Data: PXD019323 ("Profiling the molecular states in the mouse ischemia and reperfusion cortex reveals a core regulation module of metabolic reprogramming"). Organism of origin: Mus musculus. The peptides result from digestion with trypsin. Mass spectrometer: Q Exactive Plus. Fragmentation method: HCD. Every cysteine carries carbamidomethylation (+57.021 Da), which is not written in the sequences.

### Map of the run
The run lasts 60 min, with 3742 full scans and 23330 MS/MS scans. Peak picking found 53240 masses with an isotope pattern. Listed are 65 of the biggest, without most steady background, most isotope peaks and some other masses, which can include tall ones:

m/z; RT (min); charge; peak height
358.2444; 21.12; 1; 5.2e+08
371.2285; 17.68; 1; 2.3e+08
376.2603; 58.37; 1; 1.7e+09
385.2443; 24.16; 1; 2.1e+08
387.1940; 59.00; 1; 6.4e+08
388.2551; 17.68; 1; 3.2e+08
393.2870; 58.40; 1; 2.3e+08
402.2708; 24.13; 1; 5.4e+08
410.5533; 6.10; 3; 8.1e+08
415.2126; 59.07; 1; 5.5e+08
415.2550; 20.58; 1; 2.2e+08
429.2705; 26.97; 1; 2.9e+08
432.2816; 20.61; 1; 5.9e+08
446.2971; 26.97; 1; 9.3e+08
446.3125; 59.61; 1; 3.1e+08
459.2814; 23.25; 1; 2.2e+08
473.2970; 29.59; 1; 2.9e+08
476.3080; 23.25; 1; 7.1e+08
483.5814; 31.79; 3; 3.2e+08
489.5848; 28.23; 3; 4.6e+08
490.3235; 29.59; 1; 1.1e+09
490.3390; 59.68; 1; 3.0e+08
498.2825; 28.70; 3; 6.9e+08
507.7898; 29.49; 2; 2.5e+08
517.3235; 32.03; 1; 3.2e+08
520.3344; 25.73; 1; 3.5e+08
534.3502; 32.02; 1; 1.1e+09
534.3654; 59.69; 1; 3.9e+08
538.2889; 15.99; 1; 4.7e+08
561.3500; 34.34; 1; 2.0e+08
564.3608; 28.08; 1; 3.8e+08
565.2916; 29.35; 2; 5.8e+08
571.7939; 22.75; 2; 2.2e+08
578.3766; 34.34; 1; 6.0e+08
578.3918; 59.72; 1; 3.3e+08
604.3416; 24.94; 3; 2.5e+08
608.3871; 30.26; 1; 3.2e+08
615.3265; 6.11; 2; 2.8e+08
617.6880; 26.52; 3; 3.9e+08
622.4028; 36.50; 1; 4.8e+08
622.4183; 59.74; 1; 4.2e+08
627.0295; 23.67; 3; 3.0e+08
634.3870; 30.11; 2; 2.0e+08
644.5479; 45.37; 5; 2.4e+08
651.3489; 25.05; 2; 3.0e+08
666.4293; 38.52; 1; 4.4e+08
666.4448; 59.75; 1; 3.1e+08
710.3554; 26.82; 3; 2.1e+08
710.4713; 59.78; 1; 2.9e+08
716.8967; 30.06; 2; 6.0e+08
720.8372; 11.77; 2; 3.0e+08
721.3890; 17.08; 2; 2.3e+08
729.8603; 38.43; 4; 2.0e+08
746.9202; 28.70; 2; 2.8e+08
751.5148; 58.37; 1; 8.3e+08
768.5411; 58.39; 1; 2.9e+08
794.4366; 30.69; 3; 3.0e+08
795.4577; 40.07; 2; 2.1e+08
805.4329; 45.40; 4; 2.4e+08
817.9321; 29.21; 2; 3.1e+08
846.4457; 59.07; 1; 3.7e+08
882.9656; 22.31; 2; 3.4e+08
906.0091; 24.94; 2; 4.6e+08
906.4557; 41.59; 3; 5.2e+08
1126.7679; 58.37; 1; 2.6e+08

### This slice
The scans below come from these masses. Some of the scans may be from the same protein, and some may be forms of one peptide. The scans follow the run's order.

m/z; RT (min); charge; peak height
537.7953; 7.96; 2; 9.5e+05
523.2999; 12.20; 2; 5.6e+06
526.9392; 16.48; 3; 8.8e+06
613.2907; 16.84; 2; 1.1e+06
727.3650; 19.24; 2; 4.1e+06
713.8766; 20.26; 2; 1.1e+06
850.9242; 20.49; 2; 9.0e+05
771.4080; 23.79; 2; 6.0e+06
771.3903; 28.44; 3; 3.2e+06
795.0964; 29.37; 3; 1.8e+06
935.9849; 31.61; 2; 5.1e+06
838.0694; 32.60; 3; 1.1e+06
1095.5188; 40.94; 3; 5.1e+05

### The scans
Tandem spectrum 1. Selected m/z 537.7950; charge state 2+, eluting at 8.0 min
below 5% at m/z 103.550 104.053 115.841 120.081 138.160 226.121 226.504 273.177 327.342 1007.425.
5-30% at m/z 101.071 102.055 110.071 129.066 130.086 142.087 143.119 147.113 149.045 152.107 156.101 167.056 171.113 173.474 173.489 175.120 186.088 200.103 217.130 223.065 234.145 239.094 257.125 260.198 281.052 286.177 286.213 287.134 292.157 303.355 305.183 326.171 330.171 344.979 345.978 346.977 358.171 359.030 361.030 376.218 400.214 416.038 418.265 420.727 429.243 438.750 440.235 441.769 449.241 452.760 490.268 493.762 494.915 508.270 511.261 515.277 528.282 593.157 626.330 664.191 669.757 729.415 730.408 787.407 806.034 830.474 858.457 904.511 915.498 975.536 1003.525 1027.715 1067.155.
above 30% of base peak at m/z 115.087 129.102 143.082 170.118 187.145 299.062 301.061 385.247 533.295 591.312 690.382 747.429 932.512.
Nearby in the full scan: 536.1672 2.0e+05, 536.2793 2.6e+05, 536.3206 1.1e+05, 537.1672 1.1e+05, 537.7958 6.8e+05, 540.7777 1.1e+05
Match: AAGQK(+86.04)DGTLK
Confidence: 0.90
Peak assignments: y1 at 147.113, y2 at 260.198, y4 at 418.265, y5 at 533.295, y6 at 747.429, y8 at 932.512, b2 at 143.082, b3 at 200.103, y1-18 at 129.102, y1-17 at 130.086, y5-18 at 515.277, y6-18 at 729.415, y6-17 at 730.408, y7-17 at 858.457, y7-18^2 at 429.243, y9-17^2 at 493.762, a2 at 115.087, internal-AGQ at 257.125, imm Q at 101.071

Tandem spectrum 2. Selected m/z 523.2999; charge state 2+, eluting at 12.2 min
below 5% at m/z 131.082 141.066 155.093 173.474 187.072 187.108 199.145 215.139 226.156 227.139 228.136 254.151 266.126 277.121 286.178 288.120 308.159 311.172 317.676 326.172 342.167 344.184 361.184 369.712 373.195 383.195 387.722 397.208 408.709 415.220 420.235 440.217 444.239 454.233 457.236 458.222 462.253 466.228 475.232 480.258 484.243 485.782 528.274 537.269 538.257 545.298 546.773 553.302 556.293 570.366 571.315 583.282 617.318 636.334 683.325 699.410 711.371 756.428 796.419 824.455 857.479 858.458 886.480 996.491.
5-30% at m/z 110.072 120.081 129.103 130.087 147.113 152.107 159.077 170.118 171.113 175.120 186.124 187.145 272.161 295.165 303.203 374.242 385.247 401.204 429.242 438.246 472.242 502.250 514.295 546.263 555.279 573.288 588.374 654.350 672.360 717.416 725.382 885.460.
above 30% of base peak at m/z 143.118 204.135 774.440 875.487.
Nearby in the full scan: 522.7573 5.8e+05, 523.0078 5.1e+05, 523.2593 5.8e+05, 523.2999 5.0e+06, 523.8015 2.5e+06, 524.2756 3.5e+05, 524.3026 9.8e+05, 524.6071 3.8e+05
Match: GLTGEK(+86.04)AVGK
Confidence: 0.90
Peak assignments: y1 at 147.113, y2 at 204.135, y3 at 303.203, y4 at 374.242, y5 at 588.374, y6 at 717.416, y7 at 774.440, y7^2 at 387.722, y8 at 875.487, y8^2 at 438.246, b2 at 171.113, b3 at 272.161, b5 at 458.222, b6 at 672.360, y1-18 at 129.103, y1-17 at 130.087, y2-18 at 186.124, y2-17 at 187.108, y3-17 at 286.178, y6-18 at 699.410, y7-18 at 756.428, y8-18 at 857.479, y8-17 at 858.458, y8-18^2 at 429.242, y9-18^2 at 485.782, b3-18 at 254.151, b4-18 at 311.172, b5-18 at 440.217, b6-18 at 654.350, b7-18 at 725.382, b8-18 at 824.455, a2 at 143.118, precursor-18^2 at 514.295, internal-TG-28 at 131.082, internal-TG-18 at 141.066, internal-TG at 159.077, internal-GE at 187.072, internal-LT-28 at 187.145, internal-LT at 215.139, internal-AVG at 228.136, internal-TGE at 288.120, internal-EK(+86.04)-18 at 326.172, internal-EK(+86.04) at 344.184, internal-GEK(+86.04)-18 at 383.195, internal-K(+86.04)AV at 385.247, internal-EK(+86.04)A-18 at 397.208, internal-GEK(+86.04) at 401.204, internal-EK(+86.04)A at 415.220, internal-GEK(+86.04)A at 472.242, internal-TGEK(+86.04) at 502.250

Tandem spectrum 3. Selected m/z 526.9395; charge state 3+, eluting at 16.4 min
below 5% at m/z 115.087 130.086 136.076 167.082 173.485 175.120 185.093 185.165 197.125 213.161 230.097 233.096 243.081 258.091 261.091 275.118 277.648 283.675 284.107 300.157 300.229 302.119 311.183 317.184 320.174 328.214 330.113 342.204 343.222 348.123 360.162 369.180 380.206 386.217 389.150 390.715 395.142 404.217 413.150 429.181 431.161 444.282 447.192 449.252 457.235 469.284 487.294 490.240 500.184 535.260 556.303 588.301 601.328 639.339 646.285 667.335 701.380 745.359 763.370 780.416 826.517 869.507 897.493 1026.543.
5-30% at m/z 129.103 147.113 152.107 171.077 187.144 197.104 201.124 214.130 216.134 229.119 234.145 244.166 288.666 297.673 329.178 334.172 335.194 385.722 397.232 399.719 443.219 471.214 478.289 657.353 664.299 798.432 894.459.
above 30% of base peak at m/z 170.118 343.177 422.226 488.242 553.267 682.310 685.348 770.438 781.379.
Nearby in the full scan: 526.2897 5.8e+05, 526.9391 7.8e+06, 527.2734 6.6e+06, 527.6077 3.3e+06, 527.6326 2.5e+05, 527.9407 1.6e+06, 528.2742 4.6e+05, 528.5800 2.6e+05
Match: GRPCK(+86.04)IVEMSTSK
Confidence: 0.90
Peak assignments: y1 at 147.113, y2 at 234.145, y3 at 335.194, y4 at 422.226, y5 at 553.267, y6 at 682.310, y7 at 781.379, y8 at 894.459, b2 at 214.130, b3 at 311.183, b4 at 471.214, b5 at 685.348, b5^2 at 343.177, b6 at 798.432, b6^2 at 399.719, b7 at 897.493, b7^2 at 449.252, b8 at 1026.543, y1-18 at 129.103, y1-17 at 130.086, y2-18 at 216.134, y3-18 at 317.184, y4-18 at 404.217, y5-18 at 535.260, y6-18 at 664.299, y7-18 at 763.370, b2-17 at 197.104, b5-18 at 667.335, b5-18^2 at 334.172, b6-18 at 780.416, b6-18^2 at 390.715, a4 at 443.219, a5 at 657.353, a6 at 770.438, a7 at 869.507, internal-IV-28 at 185.165, internal-VE-28 at 201.124, internal-IV at 213.161, internal-VE at 229.119, internal-PC-28 at 230.097, internal-EM-28 at 233.096, internal-EM-18 at 243.081, internal-PC at 258.091, internal-EM at 261.091, internal-EMS-18 at 330.113, internal-IVE at 342.204, internal-EMS at 348.123, internal-VEM at 360.162, internal-VEMS at 447.192

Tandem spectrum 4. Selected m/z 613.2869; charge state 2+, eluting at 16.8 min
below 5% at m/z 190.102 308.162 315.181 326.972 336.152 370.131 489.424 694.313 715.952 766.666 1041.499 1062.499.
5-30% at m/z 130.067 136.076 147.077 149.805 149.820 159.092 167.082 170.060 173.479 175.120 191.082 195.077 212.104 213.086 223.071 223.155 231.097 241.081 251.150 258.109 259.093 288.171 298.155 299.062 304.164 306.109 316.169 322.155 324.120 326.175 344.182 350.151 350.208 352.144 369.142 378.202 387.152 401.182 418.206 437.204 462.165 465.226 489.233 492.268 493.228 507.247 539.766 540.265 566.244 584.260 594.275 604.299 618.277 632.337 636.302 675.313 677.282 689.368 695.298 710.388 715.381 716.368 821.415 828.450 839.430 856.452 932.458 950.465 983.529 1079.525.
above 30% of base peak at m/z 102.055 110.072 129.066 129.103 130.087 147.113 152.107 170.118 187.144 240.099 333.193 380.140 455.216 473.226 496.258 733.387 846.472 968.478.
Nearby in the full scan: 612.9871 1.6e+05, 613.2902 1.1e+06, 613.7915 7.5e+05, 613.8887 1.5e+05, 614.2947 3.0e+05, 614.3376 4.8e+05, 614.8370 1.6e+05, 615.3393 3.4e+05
Match: EQEEK(+86.04)YWK
Confidence: 0.90
Peak assignments: y1 at 147.113, y2 at 333.193, y3 at 496.258, y4 at 710.388, y5 at 839.430, y6 at 968.478, b2 at 258.109, b3 at 387.152, y1-18 at 129.103, y1-17 at 130.087, y2-18 at 315.181, y2-17 at 316.169, y5-18 at 821.415, y6-18 at 950.465, y7-18^2 at 539.766, b2-18 at 240.099, b2-17 at 241.081, b3-18 at 369.142, a1 at 102.055, internal-EEK(+86.04)-18 at 455.216, internal-EEK(+86.04) at 473.226, internal-EK(+86.04)Y-18 at 489.233, internal-EK(+86.04)Y at 507.247, imm Y at 136.076, imm W at 159.092, y7-18^2+i at 540.265

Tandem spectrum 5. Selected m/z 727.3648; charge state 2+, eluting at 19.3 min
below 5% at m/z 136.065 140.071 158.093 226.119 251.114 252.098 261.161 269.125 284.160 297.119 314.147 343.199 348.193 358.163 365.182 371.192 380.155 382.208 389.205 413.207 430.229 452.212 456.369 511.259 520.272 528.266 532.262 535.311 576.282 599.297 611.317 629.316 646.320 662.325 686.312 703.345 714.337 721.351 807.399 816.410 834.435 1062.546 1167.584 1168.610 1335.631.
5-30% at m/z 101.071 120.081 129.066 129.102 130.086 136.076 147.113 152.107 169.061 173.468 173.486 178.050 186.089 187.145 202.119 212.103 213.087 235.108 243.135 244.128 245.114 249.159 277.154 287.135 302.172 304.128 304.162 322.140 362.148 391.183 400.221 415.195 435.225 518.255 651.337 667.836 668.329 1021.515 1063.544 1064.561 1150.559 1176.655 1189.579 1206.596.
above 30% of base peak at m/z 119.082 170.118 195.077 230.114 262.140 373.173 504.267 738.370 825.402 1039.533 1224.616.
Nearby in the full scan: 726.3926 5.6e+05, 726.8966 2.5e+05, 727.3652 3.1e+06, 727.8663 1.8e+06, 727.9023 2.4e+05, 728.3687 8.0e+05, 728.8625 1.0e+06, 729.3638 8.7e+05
Match: TQGQK(+86.04)SSFLEDK
Confidence: 0.90
Peak assignments: y1 at 147.113, y2 at 262.140, y3 at 391.183, y4 at 504.267, y5 at 651.337, y6 at 738.370, y7 at 825.402, y7^2 at 413.207, y8 at 1039.533, y8^2 at 520.272, y9 at 1167.584, y10 at 1224.616, b2 at 230.114, b3 at 287.135, b4 at 415.195, b9 at 1063.544, y1-18 at 129.102, y1-17 at 130.086, y2-18 at 244.128, y2-17 at 245.114, y3-18 at 373.173, y8-18 at 1021.515, y9-17 at 1150.559, y10-18 at 1206.596, y11-18^2 at 667.836, y11-17^2 at 668.329, b2-18 at 212.103, b2-17 at 213.087, b3-18 at 269.125, b5-18 at 611.317, a2 at 202.119, internal-QG-28 at 158.093, internal-QG at 186.089, internal-SF at 235.108, internal-LE at 243.135, internal-FL at 261.161, internal-K(+86.04)S-18 at 284.160, internal-K(+86.04)S at 302.172, internal-SSF-18 at 304.128, internal-QGQ at 314.147, internal-SSF at 322.140, internal-QK(+86.04) at 343.199, internal-SFL at 348.193, internal-LED at 358.163, internal-K(+86.04)SS-18 at 371.192, internal-K(+86.04)SS at 389.205, internal-GQK(+86.04) at 400.221, internal-QK(+86.04)S at 430.229, internal-SSFL at 435.225, imm Q at 101.071, imm F at 120.081

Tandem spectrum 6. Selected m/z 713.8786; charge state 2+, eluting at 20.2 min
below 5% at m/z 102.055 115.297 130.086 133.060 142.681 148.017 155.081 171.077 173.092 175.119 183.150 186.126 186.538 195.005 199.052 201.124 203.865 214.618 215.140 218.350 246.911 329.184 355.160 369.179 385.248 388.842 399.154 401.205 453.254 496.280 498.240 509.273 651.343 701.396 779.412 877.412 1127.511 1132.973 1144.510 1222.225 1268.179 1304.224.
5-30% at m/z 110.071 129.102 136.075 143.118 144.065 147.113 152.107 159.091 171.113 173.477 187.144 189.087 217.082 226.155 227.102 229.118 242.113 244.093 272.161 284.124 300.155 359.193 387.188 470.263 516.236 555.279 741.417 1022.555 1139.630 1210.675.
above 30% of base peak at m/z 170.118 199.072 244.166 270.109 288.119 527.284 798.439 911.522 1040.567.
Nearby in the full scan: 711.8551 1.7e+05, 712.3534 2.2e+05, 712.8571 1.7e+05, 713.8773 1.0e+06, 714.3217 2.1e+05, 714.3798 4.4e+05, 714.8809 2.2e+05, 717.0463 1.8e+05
Match: DTAVELGK(+86.04)GPEPK
Confidence: 0.90
Peak assignments: y1 at 147.113, y2 at 244.166, y4 at 470.263, y5 at 527.284, y6 at 741.417, y7 at 798.439, y8 at 911.522, y9 at 1040.567, y10 at 1139.630, y11 at 1210.675, b2 at 217.082, b3 at 288.119, b4 at 387.188, b5 at 516.236, y1-18 at 129.102, y1-17 at 130.086, y2-18 at 226.155, y5-18 at 509.273, y9-18 at 1022.555, b2-18 at 199.072, b3-18 at 270.109, b4-18 at 369.179, a2 at 189.087, a4 at 359.193, internal-AV-28 at 143.118, internal-GP at 155.081, internal-AV at 171.113, internal-TA at 173.092, internal-VE-28 at 201.124, internal-PE at 227.102, internal-VE at 229.118, internal-GK(+86.04) at 272.161, internal-GPE at 284.124, internal-AVE at 300.155, internal-GK(+86.04)G at 329.184, internal-LGK(+86.04) at 385.248, internal-TAVE at 401.205, imm E at 102.055

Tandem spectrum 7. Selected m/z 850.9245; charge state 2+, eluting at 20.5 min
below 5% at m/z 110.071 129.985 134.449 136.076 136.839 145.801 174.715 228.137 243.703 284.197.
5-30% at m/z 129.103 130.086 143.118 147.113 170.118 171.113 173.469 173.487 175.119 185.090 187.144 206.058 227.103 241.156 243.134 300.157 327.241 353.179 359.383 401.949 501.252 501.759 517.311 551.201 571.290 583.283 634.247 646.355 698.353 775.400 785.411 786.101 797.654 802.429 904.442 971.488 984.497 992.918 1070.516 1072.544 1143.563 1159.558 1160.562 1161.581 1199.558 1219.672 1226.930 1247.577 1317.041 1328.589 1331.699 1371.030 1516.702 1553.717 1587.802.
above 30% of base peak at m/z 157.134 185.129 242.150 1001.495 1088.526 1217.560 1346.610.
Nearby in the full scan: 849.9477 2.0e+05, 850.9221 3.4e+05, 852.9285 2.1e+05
Match: ALGLEESPEEEGK(+86.04)AR
Confidence: 0.90
Peak assignments: y1 at 175.119, y4 at 517.311, y5 at 646.355, y6 at 775.400, y7 at 904.442, y8 at 1001.495, y8^2 at 501.252, y9 at 1088.526, y10 at 1217.560, y11 at 1346.610, y13 at 1516.702, b2 at 185.129, b3 at 242.150, y9-18 at 1070.516, y10-18 at 1199.558, y11-18 at 1328.589, a2 at 157.134, internal-LG-28 at 143.118, internal-LG at 171.113, internal-PE at 227.103, internal-LE at 243.134, internal-LGL at 284.197, internal-GLE at 300.157

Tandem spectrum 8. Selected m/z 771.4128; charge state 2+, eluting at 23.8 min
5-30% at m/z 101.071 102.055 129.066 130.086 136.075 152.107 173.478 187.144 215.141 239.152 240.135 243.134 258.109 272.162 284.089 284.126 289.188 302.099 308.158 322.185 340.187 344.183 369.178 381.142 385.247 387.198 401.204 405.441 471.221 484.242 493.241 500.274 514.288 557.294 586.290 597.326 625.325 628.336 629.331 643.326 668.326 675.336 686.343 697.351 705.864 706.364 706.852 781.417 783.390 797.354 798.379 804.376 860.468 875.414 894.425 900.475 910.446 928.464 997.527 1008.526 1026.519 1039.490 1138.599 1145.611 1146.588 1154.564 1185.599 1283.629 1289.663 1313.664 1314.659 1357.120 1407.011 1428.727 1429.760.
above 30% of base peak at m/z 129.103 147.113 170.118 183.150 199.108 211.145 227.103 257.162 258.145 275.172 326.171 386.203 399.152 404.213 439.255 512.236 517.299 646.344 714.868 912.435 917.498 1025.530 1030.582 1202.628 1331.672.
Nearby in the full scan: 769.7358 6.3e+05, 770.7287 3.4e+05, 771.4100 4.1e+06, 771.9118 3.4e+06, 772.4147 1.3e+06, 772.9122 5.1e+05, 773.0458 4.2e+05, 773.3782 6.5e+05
Match: LPEGDLGK(+86.04)EIEQK
Confidence: 0.90
Peak assignments: y1 at 147.113, y2 at 275.172, y3 at 404.213, y4 at 517.299, y5 at 646.344, y6 at 860.468, y7 at 917.498, y8 at 1030.582, y9 at 1145.611, y10 at 1202.628, y11 at 1331.672, y12 at 1428.727, y12^2 at 714.868, b2 at 211.145, b3 at 340.187, b5 at 512.236, b6 at 625.325, b9 at 1025.530, b10 at 1138.599, y1-18 at 129.103, y1-17 at 130.086, y2-18 at 257.162, y2-17 at 258.145, y3-18 at 386.203, y4-17 at 500.274, y5-18 at 628.336, y7-17 at 900.475, y10-17 at 1185.599, y11-18 at 1313.664, y11-17 at 1314.659, y12-18^2 at 705.864, y12-17^2 at 706.364, a2 at 183.150, a5 at 484.242, a6 at 597.326, a9 at 997.527, internal-PE-28 at 199.108, internal-EI-28 at 215.141, internal-PE at 227.103, internal-EI at 243.134, internal-EQ at 258.109, internal-GK(+86.04) at 272.162, internal-EGD-18 at 284.089, internal-PEG at 284.126, internal-EGD at 302.099, internal-K(+86.04)E-18 at 326.171, internal-K(+86.04)E at 344.183, internal-LGK(+86.04) at 385.247, internal-PEGD at 399.152, internal-GK(+86.04)E at 401.204, internal-LGK(+86.04)E at 514.288, imm Q at 101.071, imm E at 102.055

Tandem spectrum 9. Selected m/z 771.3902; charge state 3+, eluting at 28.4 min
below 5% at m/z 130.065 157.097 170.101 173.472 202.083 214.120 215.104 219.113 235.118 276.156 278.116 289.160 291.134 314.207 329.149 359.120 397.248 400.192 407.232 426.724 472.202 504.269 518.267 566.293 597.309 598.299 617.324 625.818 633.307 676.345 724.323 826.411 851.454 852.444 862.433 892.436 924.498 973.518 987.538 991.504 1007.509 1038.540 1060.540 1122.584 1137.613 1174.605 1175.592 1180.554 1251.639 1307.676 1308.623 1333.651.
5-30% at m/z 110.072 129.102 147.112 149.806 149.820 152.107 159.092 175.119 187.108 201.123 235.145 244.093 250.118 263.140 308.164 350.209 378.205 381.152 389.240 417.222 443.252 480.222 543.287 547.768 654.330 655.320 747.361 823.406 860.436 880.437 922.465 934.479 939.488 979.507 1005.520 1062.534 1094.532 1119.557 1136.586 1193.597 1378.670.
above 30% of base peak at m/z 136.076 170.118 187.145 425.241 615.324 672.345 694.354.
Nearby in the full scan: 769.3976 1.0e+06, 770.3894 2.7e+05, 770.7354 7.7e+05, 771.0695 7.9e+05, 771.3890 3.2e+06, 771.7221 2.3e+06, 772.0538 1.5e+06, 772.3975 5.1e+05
Match: NEHVK(+86.04)WVDVGGAYVGPTQNR
Confidence: 0.90
Peak assignments: y1 at 175.119, y2 at 289.160, y3 at 417.222, y4 at 518.267, y5 at 615.324, y5^2 at 308.164, y6 at 672.345, y8 at 934.479, y9 at 1005.520, y10 at 1062.534, y11 at 1119.557, y13 at 1333.651, b2 at 244.093, b3 at 381.152, b4 at 480.222, b5 at 694.354, b6 at 880.437, b7 at 979.507, b8 at 1094.532, b8^2 at 547.768, b9 at 1193.597, b9^2 at 597.309, b10^2 at 625.818, b11^2 at 654.330, b12 at 1378.670, y3-17 at 400.192, y5-17 at 598.299, y6-17 at 655.320, b5-18 at 676.345, b6-18 at 862.433, b9-18 at 1175.592, a6 at 852.444, internal-VG-28 at 129.102, internal-VG at 157.097, internal-VD-28 at 187.108, internal-VGG at 214.120, internal-VD at 215.104, internal-YV-28 at 235.145, internal-YV at 263.140, internal-VK(+86.04) at 314.207, internal-DVGG at 329.149, imm H at 110.072, imm Y at 136.076, imm W at 159.092

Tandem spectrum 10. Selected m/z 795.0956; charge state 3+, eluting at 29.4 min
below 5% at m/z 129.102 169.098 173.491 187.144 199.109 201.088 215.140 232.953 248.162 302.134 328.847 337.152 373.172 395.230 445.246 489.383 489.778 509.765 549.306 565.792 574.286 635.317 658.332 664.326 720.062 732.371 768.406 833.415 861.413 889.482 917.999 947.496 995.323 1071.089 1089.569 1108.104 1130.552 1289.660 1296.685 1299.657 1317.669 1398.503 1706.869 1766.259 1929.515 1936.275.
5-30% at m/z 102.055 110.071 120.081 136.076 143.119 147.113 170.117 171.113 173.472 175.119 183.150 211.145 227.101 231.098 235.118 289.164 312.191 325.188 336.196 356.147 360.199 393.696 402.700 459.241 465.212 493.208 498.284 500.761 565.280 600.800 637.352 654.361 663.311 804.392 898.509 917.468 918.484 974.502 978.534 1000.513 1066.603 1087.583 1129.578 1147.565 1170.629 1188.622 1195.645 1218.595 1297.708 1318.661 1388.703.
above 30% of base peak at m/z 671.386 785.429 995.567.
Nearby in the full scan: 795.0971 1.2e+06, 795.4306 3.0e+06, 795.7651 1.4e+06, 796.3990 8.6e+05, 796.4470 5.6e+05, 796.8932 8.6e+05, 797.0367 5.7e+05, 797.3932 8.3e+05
Match: VAPEEHPTLLTEAPLNPK(+86.04)ANR
Confidence: 0.90
Peak assignments: y1 at 175.119, y2 at 289.164, y3 at 360.199, y5 at 671.386, y5^2 at 336.196, y6 at 785.429, y7 at 898.509, y8 at 995.567, y8^2 at 498.284, y9 at 1066.603, y10 at 1195.645, y11 at 1296.685, b2 at 171.113, b6 at 663.311, b8 at 861.413, b9 at 974.502, b10 at 1087.583, b11 at 1188.622, b12 at 1317.669, b13 at 1388.703, y5-17 at 654.361, y6-17 at 768.406, y8-17 at 978.534, y8-17^2 at 489.778, b11-18 at 1170.629, b12-18 at 1299.657, a2 at 143.119, a6 at 635.317, a8 at 833.415, internal-AP at 169.098, internal-PL-28 at 183.150, internal-TL-28 at 187.144, internal-PT at 199.109, internal-EA at 201.088, internal-PL at 211.145, internal-TL at 215.140, internal-PE at 227.101, internal-TE at 231.098, internal-HP at 235.118, internal-TEA at 302.134, internal-PK(+86.04) at 312.191, internal-PLN at 325.188, internal-PEE at 356.147, internal-EHPT at 465.212, internal-PEEH at 493.208, imm E at 102.055, imm H at 110.071, b12+i at 1318.661

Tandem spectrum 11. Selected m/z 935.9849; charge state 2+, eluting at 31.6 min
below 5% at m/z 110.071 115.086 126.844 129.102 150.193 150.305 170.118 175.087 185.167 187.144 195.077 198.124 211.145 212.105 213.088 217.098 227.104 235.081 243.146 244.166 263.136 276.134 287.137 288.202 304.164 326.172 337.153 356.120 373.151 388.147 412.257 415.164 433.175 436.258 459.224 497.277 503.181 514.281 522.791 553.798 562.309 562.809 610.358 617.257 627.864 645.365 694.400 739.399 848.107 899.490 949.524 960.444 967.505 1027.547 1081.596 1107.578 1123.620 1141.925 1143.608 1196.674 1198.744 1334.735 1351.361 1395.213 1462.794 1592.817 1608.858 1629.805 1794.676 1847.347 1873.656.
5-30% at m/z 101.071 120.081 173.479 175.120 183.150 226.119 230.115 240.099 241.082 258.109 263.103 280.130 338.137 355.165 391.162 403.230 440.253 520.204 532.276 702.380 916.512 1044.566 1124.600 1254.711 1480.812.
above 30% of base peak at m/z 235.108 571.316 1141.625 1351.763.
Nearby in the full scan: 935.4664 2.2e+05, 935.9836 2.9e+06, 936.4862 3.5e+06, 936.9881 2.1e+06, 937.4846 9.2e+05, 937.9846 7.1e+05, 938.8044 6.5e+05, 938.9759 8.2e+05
Match: DFQEPLPQK(+86.04)GLEVER
Confidence: 0.90
Peak assignments: y1 at 175.120, y2 at 304.164, y3 at 403.230, y4 at 532.276, y5 at 645.365, y6 at 702.380, y7 at 916.512, y8 at 1044.566, y8^2 at 522.791, y9 at 1141.625, y9^2 at 571.316, y10 at 1254.711, y10^2 at 627.864, y11 at 1351.763, y12 at 1480.812, y13 at 1608.858, b2 at 263.103, b3 at 391.162, b4 at 520.204, b5 at 617.257, y2-17 at 287.137, y7-17 at 899.490, y8-17 at 1027.547, y8-17^2 at 514.281, y9-18 at 1123.620, y9-17 at 1124.600, y9-18^2 at 562.309, y9-17^2 at 562.809, y11-17 at 1334.735, y12-18 at 1462.794, b3-18 at 373.151, b4-17 at 503.181, a2 at 235.108, internal-PL-28 at 183.150, internal-PQ-28 at 198.124, internal-PL at 211.145, internal-PQ at 226.119, internal-EP at 227.104, internal-QE-28 at 230.115, internal-QE-18 at 240.099, internal-QE at 258.109, internal-FQ at 276.134, internal-QEP-18 at 337.153, internal-QEP at 355.165, internal-PLPQ at 436.258, internal-PQK(+86.04) at 440.253, internal-PQK(+86.04)G at 497.277, internal-PQK(+86.04)GL at 610.358, internal-PQK(+86.04)GLE at 739.399, imm Q at 101.071, imm F at 120.081

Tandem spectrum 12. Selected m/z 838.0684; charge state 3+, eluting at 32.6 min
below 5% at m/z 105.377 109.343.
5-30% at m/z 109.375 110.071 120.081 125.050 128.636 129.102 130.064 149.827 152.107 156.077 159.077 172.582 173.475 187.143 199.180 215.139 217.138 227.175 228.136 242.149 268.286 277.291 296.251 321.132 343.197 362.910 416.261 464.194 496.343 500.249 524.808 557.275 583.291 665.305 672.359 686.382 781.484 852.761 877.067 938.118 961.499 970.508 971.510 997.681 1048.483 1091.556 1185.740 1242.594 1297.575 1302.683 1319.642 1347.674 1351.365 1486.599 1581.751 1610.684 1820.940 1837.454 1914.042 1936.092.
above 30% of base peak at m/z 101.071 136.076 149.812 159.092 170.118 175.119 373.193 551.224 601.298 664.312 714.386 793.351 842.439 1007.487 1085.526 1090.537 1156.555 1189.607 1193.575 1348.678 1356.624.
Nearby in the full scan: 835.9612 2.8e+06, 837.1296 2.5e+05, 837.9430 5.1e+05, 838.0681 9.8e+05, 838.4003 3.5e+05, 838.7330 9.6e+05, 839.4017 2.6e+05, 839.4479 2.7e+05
Match: DRDITLQQDAYWK(+86.04)ELSCER
Confidence: 0.90
Peak assignments: y1 at 175.119, y3 at 464.194, y4 at 551.224, y5 at 664.312, y6 at 793.351, y7 at 1007.487, y8 at 1193.575, y9 at 1356.624, b4 at 500.249, b5 at 601.298, b6 at 714.386, b7 at 842.439, b8 at 970.508, b9 at 1085.526, b10 at 1156.555, b11 at 1319.642, b5-18 at 583.291, a6 at 686.382, internal-IT-28 at 187.143, internal-IT at 215.139, internal-LQ at 242.149, internal-TLQ at 343.197, imm Q at 101.071, imm Y at 136.076, imm W at 159.092, b8+i at 971.510

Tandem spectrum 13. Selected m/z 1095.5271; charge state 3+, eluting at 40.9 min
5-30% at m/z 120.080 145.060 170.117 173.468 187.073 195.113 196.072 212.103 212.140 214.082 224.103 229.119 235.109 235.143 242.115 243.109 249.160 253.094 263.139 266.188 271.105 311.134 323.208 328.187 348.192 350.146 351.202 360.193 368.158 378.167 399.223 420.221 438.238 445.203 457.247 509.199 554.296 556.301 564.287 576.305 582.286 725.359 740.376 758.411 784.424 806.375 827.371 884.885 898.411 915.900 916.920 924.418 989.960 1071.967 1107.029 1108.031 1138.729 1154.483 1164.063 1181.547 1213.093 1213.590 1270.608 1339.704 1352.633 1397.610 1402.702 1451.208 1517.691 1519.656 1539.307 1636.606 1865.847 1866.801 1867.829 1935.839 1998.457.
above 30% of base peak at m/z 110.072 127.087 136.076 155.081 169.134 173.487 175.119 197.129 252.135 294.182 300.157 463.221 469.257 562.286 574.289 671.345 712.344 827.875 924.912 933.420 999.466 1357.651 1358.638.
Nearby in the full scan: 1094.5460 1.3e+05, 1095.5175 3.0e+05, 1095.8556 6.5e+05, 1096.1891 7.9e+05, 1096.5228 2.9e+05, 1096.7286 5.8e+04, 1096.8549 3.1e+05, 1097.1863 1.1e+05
Match: GSSGPPVYVDLAYIPNHCSGK(+86.04)TADQDFFR
Confidence: 0.90
Peak assignments: y1 at 175.119, y3 at 469.257, y5 at 712.344, y6 at 827.371, y7 at 898.411, y8 at 999.466, y9 at 1213.590, y10 at 1270.608, y11 at 1357.651, y12 at 1517.691, y13^2 at 827.875, y14^2 at 884.885, y15 at 1865.847, y15^2 at 933.420, y16^2 at 989.960, y18^2 at 1107.029, b2 at 145.060, b7 at 582.286, y15-18^2 at 924.418, y15-17^2 at 924.912, b3-18 at 214.082, b4-18 at 271.105, b5-18 at 368.158, b7-18 at 564.287, a7 at 554.296, internal-SGP-18 at 224.103, internal-SGP at 242.115, internal-GPP at 252.135, internal-PPV at 294.182, internal-DLA at 300.157, internal-VDL at 328.187, internal-LAY at 348.192, internal-GPPV at 351.202, internal-PVY at 360.193, internal-YVD at 378.167, internal-VDLA at 399.223, internal-PPVY at 457.247, internal-DLAY at 463.221, internal-PVYVD at 574.289, internal-PPVYVD at 671.345, imm H at 110.072, imm F at 120.080, imm Y at 136.076

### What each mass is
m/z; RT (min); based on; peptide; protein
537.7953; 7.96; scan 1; AAGQK(+86.04)DGTLK; Map1a
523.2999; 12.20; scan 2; GLTGEK(+86.04)AVGK; Map1a
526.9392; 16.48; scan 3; GRPCK(+86.04)IVEMSTSK; Eif5a (or a close relative)
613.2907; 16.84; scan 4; EQEEK(+86.04)YWK; Map1a
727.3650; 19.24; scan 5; TQGQK(+86.04)SSFLEDK; Map1a
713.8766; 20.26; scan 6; DTAVELGK(+86.04)GPEPK; Map1a
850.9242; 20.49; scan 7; ALGLEESPEEEGK(+86.04)AR; Map1a
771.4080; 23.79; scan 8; LPEGDLGK(+86.04)EIEQK; Eif5a
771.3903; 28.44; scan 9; NEHVK(+86.04)WVDVGGAYVGPTQNR; Maoa
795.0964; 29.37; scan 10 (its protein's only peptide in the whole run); VAPEEHPTLLTEAPLNPK(+86.04)ANR; Acta1 (or a close relative) (rests on one peptide)
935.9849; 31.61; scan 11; DFQEPLPQK(+86.04)GLEVER; Map1a
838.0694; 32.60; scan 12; DRDITLQQDAYWK(+86.04)ELSCER; Map1a
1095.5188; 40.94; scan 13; GSSGPPVYVDLAYIPNHCSGK(+86.04)TADQDFFR; Map1a

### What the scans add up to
- Scans 1, 2, 4, 5, 6, 7, 11, 12 and 13: 9 peptides of Microtubule-associated protein 1A (Map1a, Q9QYR6). These scans cover residues 930-939, 1404-1416, 1543-1552, 1556-1567, 1600-1622, 1658-1676, 1728-1742 and 2658-2686 of its 2776 residues.
- Scans 3 and 8: 2 peptides of Eukaryotic translation initiation factor 5A-1 (Eif5a, P63242). These scans cover residues 35-47 and 114-126 of its 154 residues. 1 of the peptides could also come from a close relative.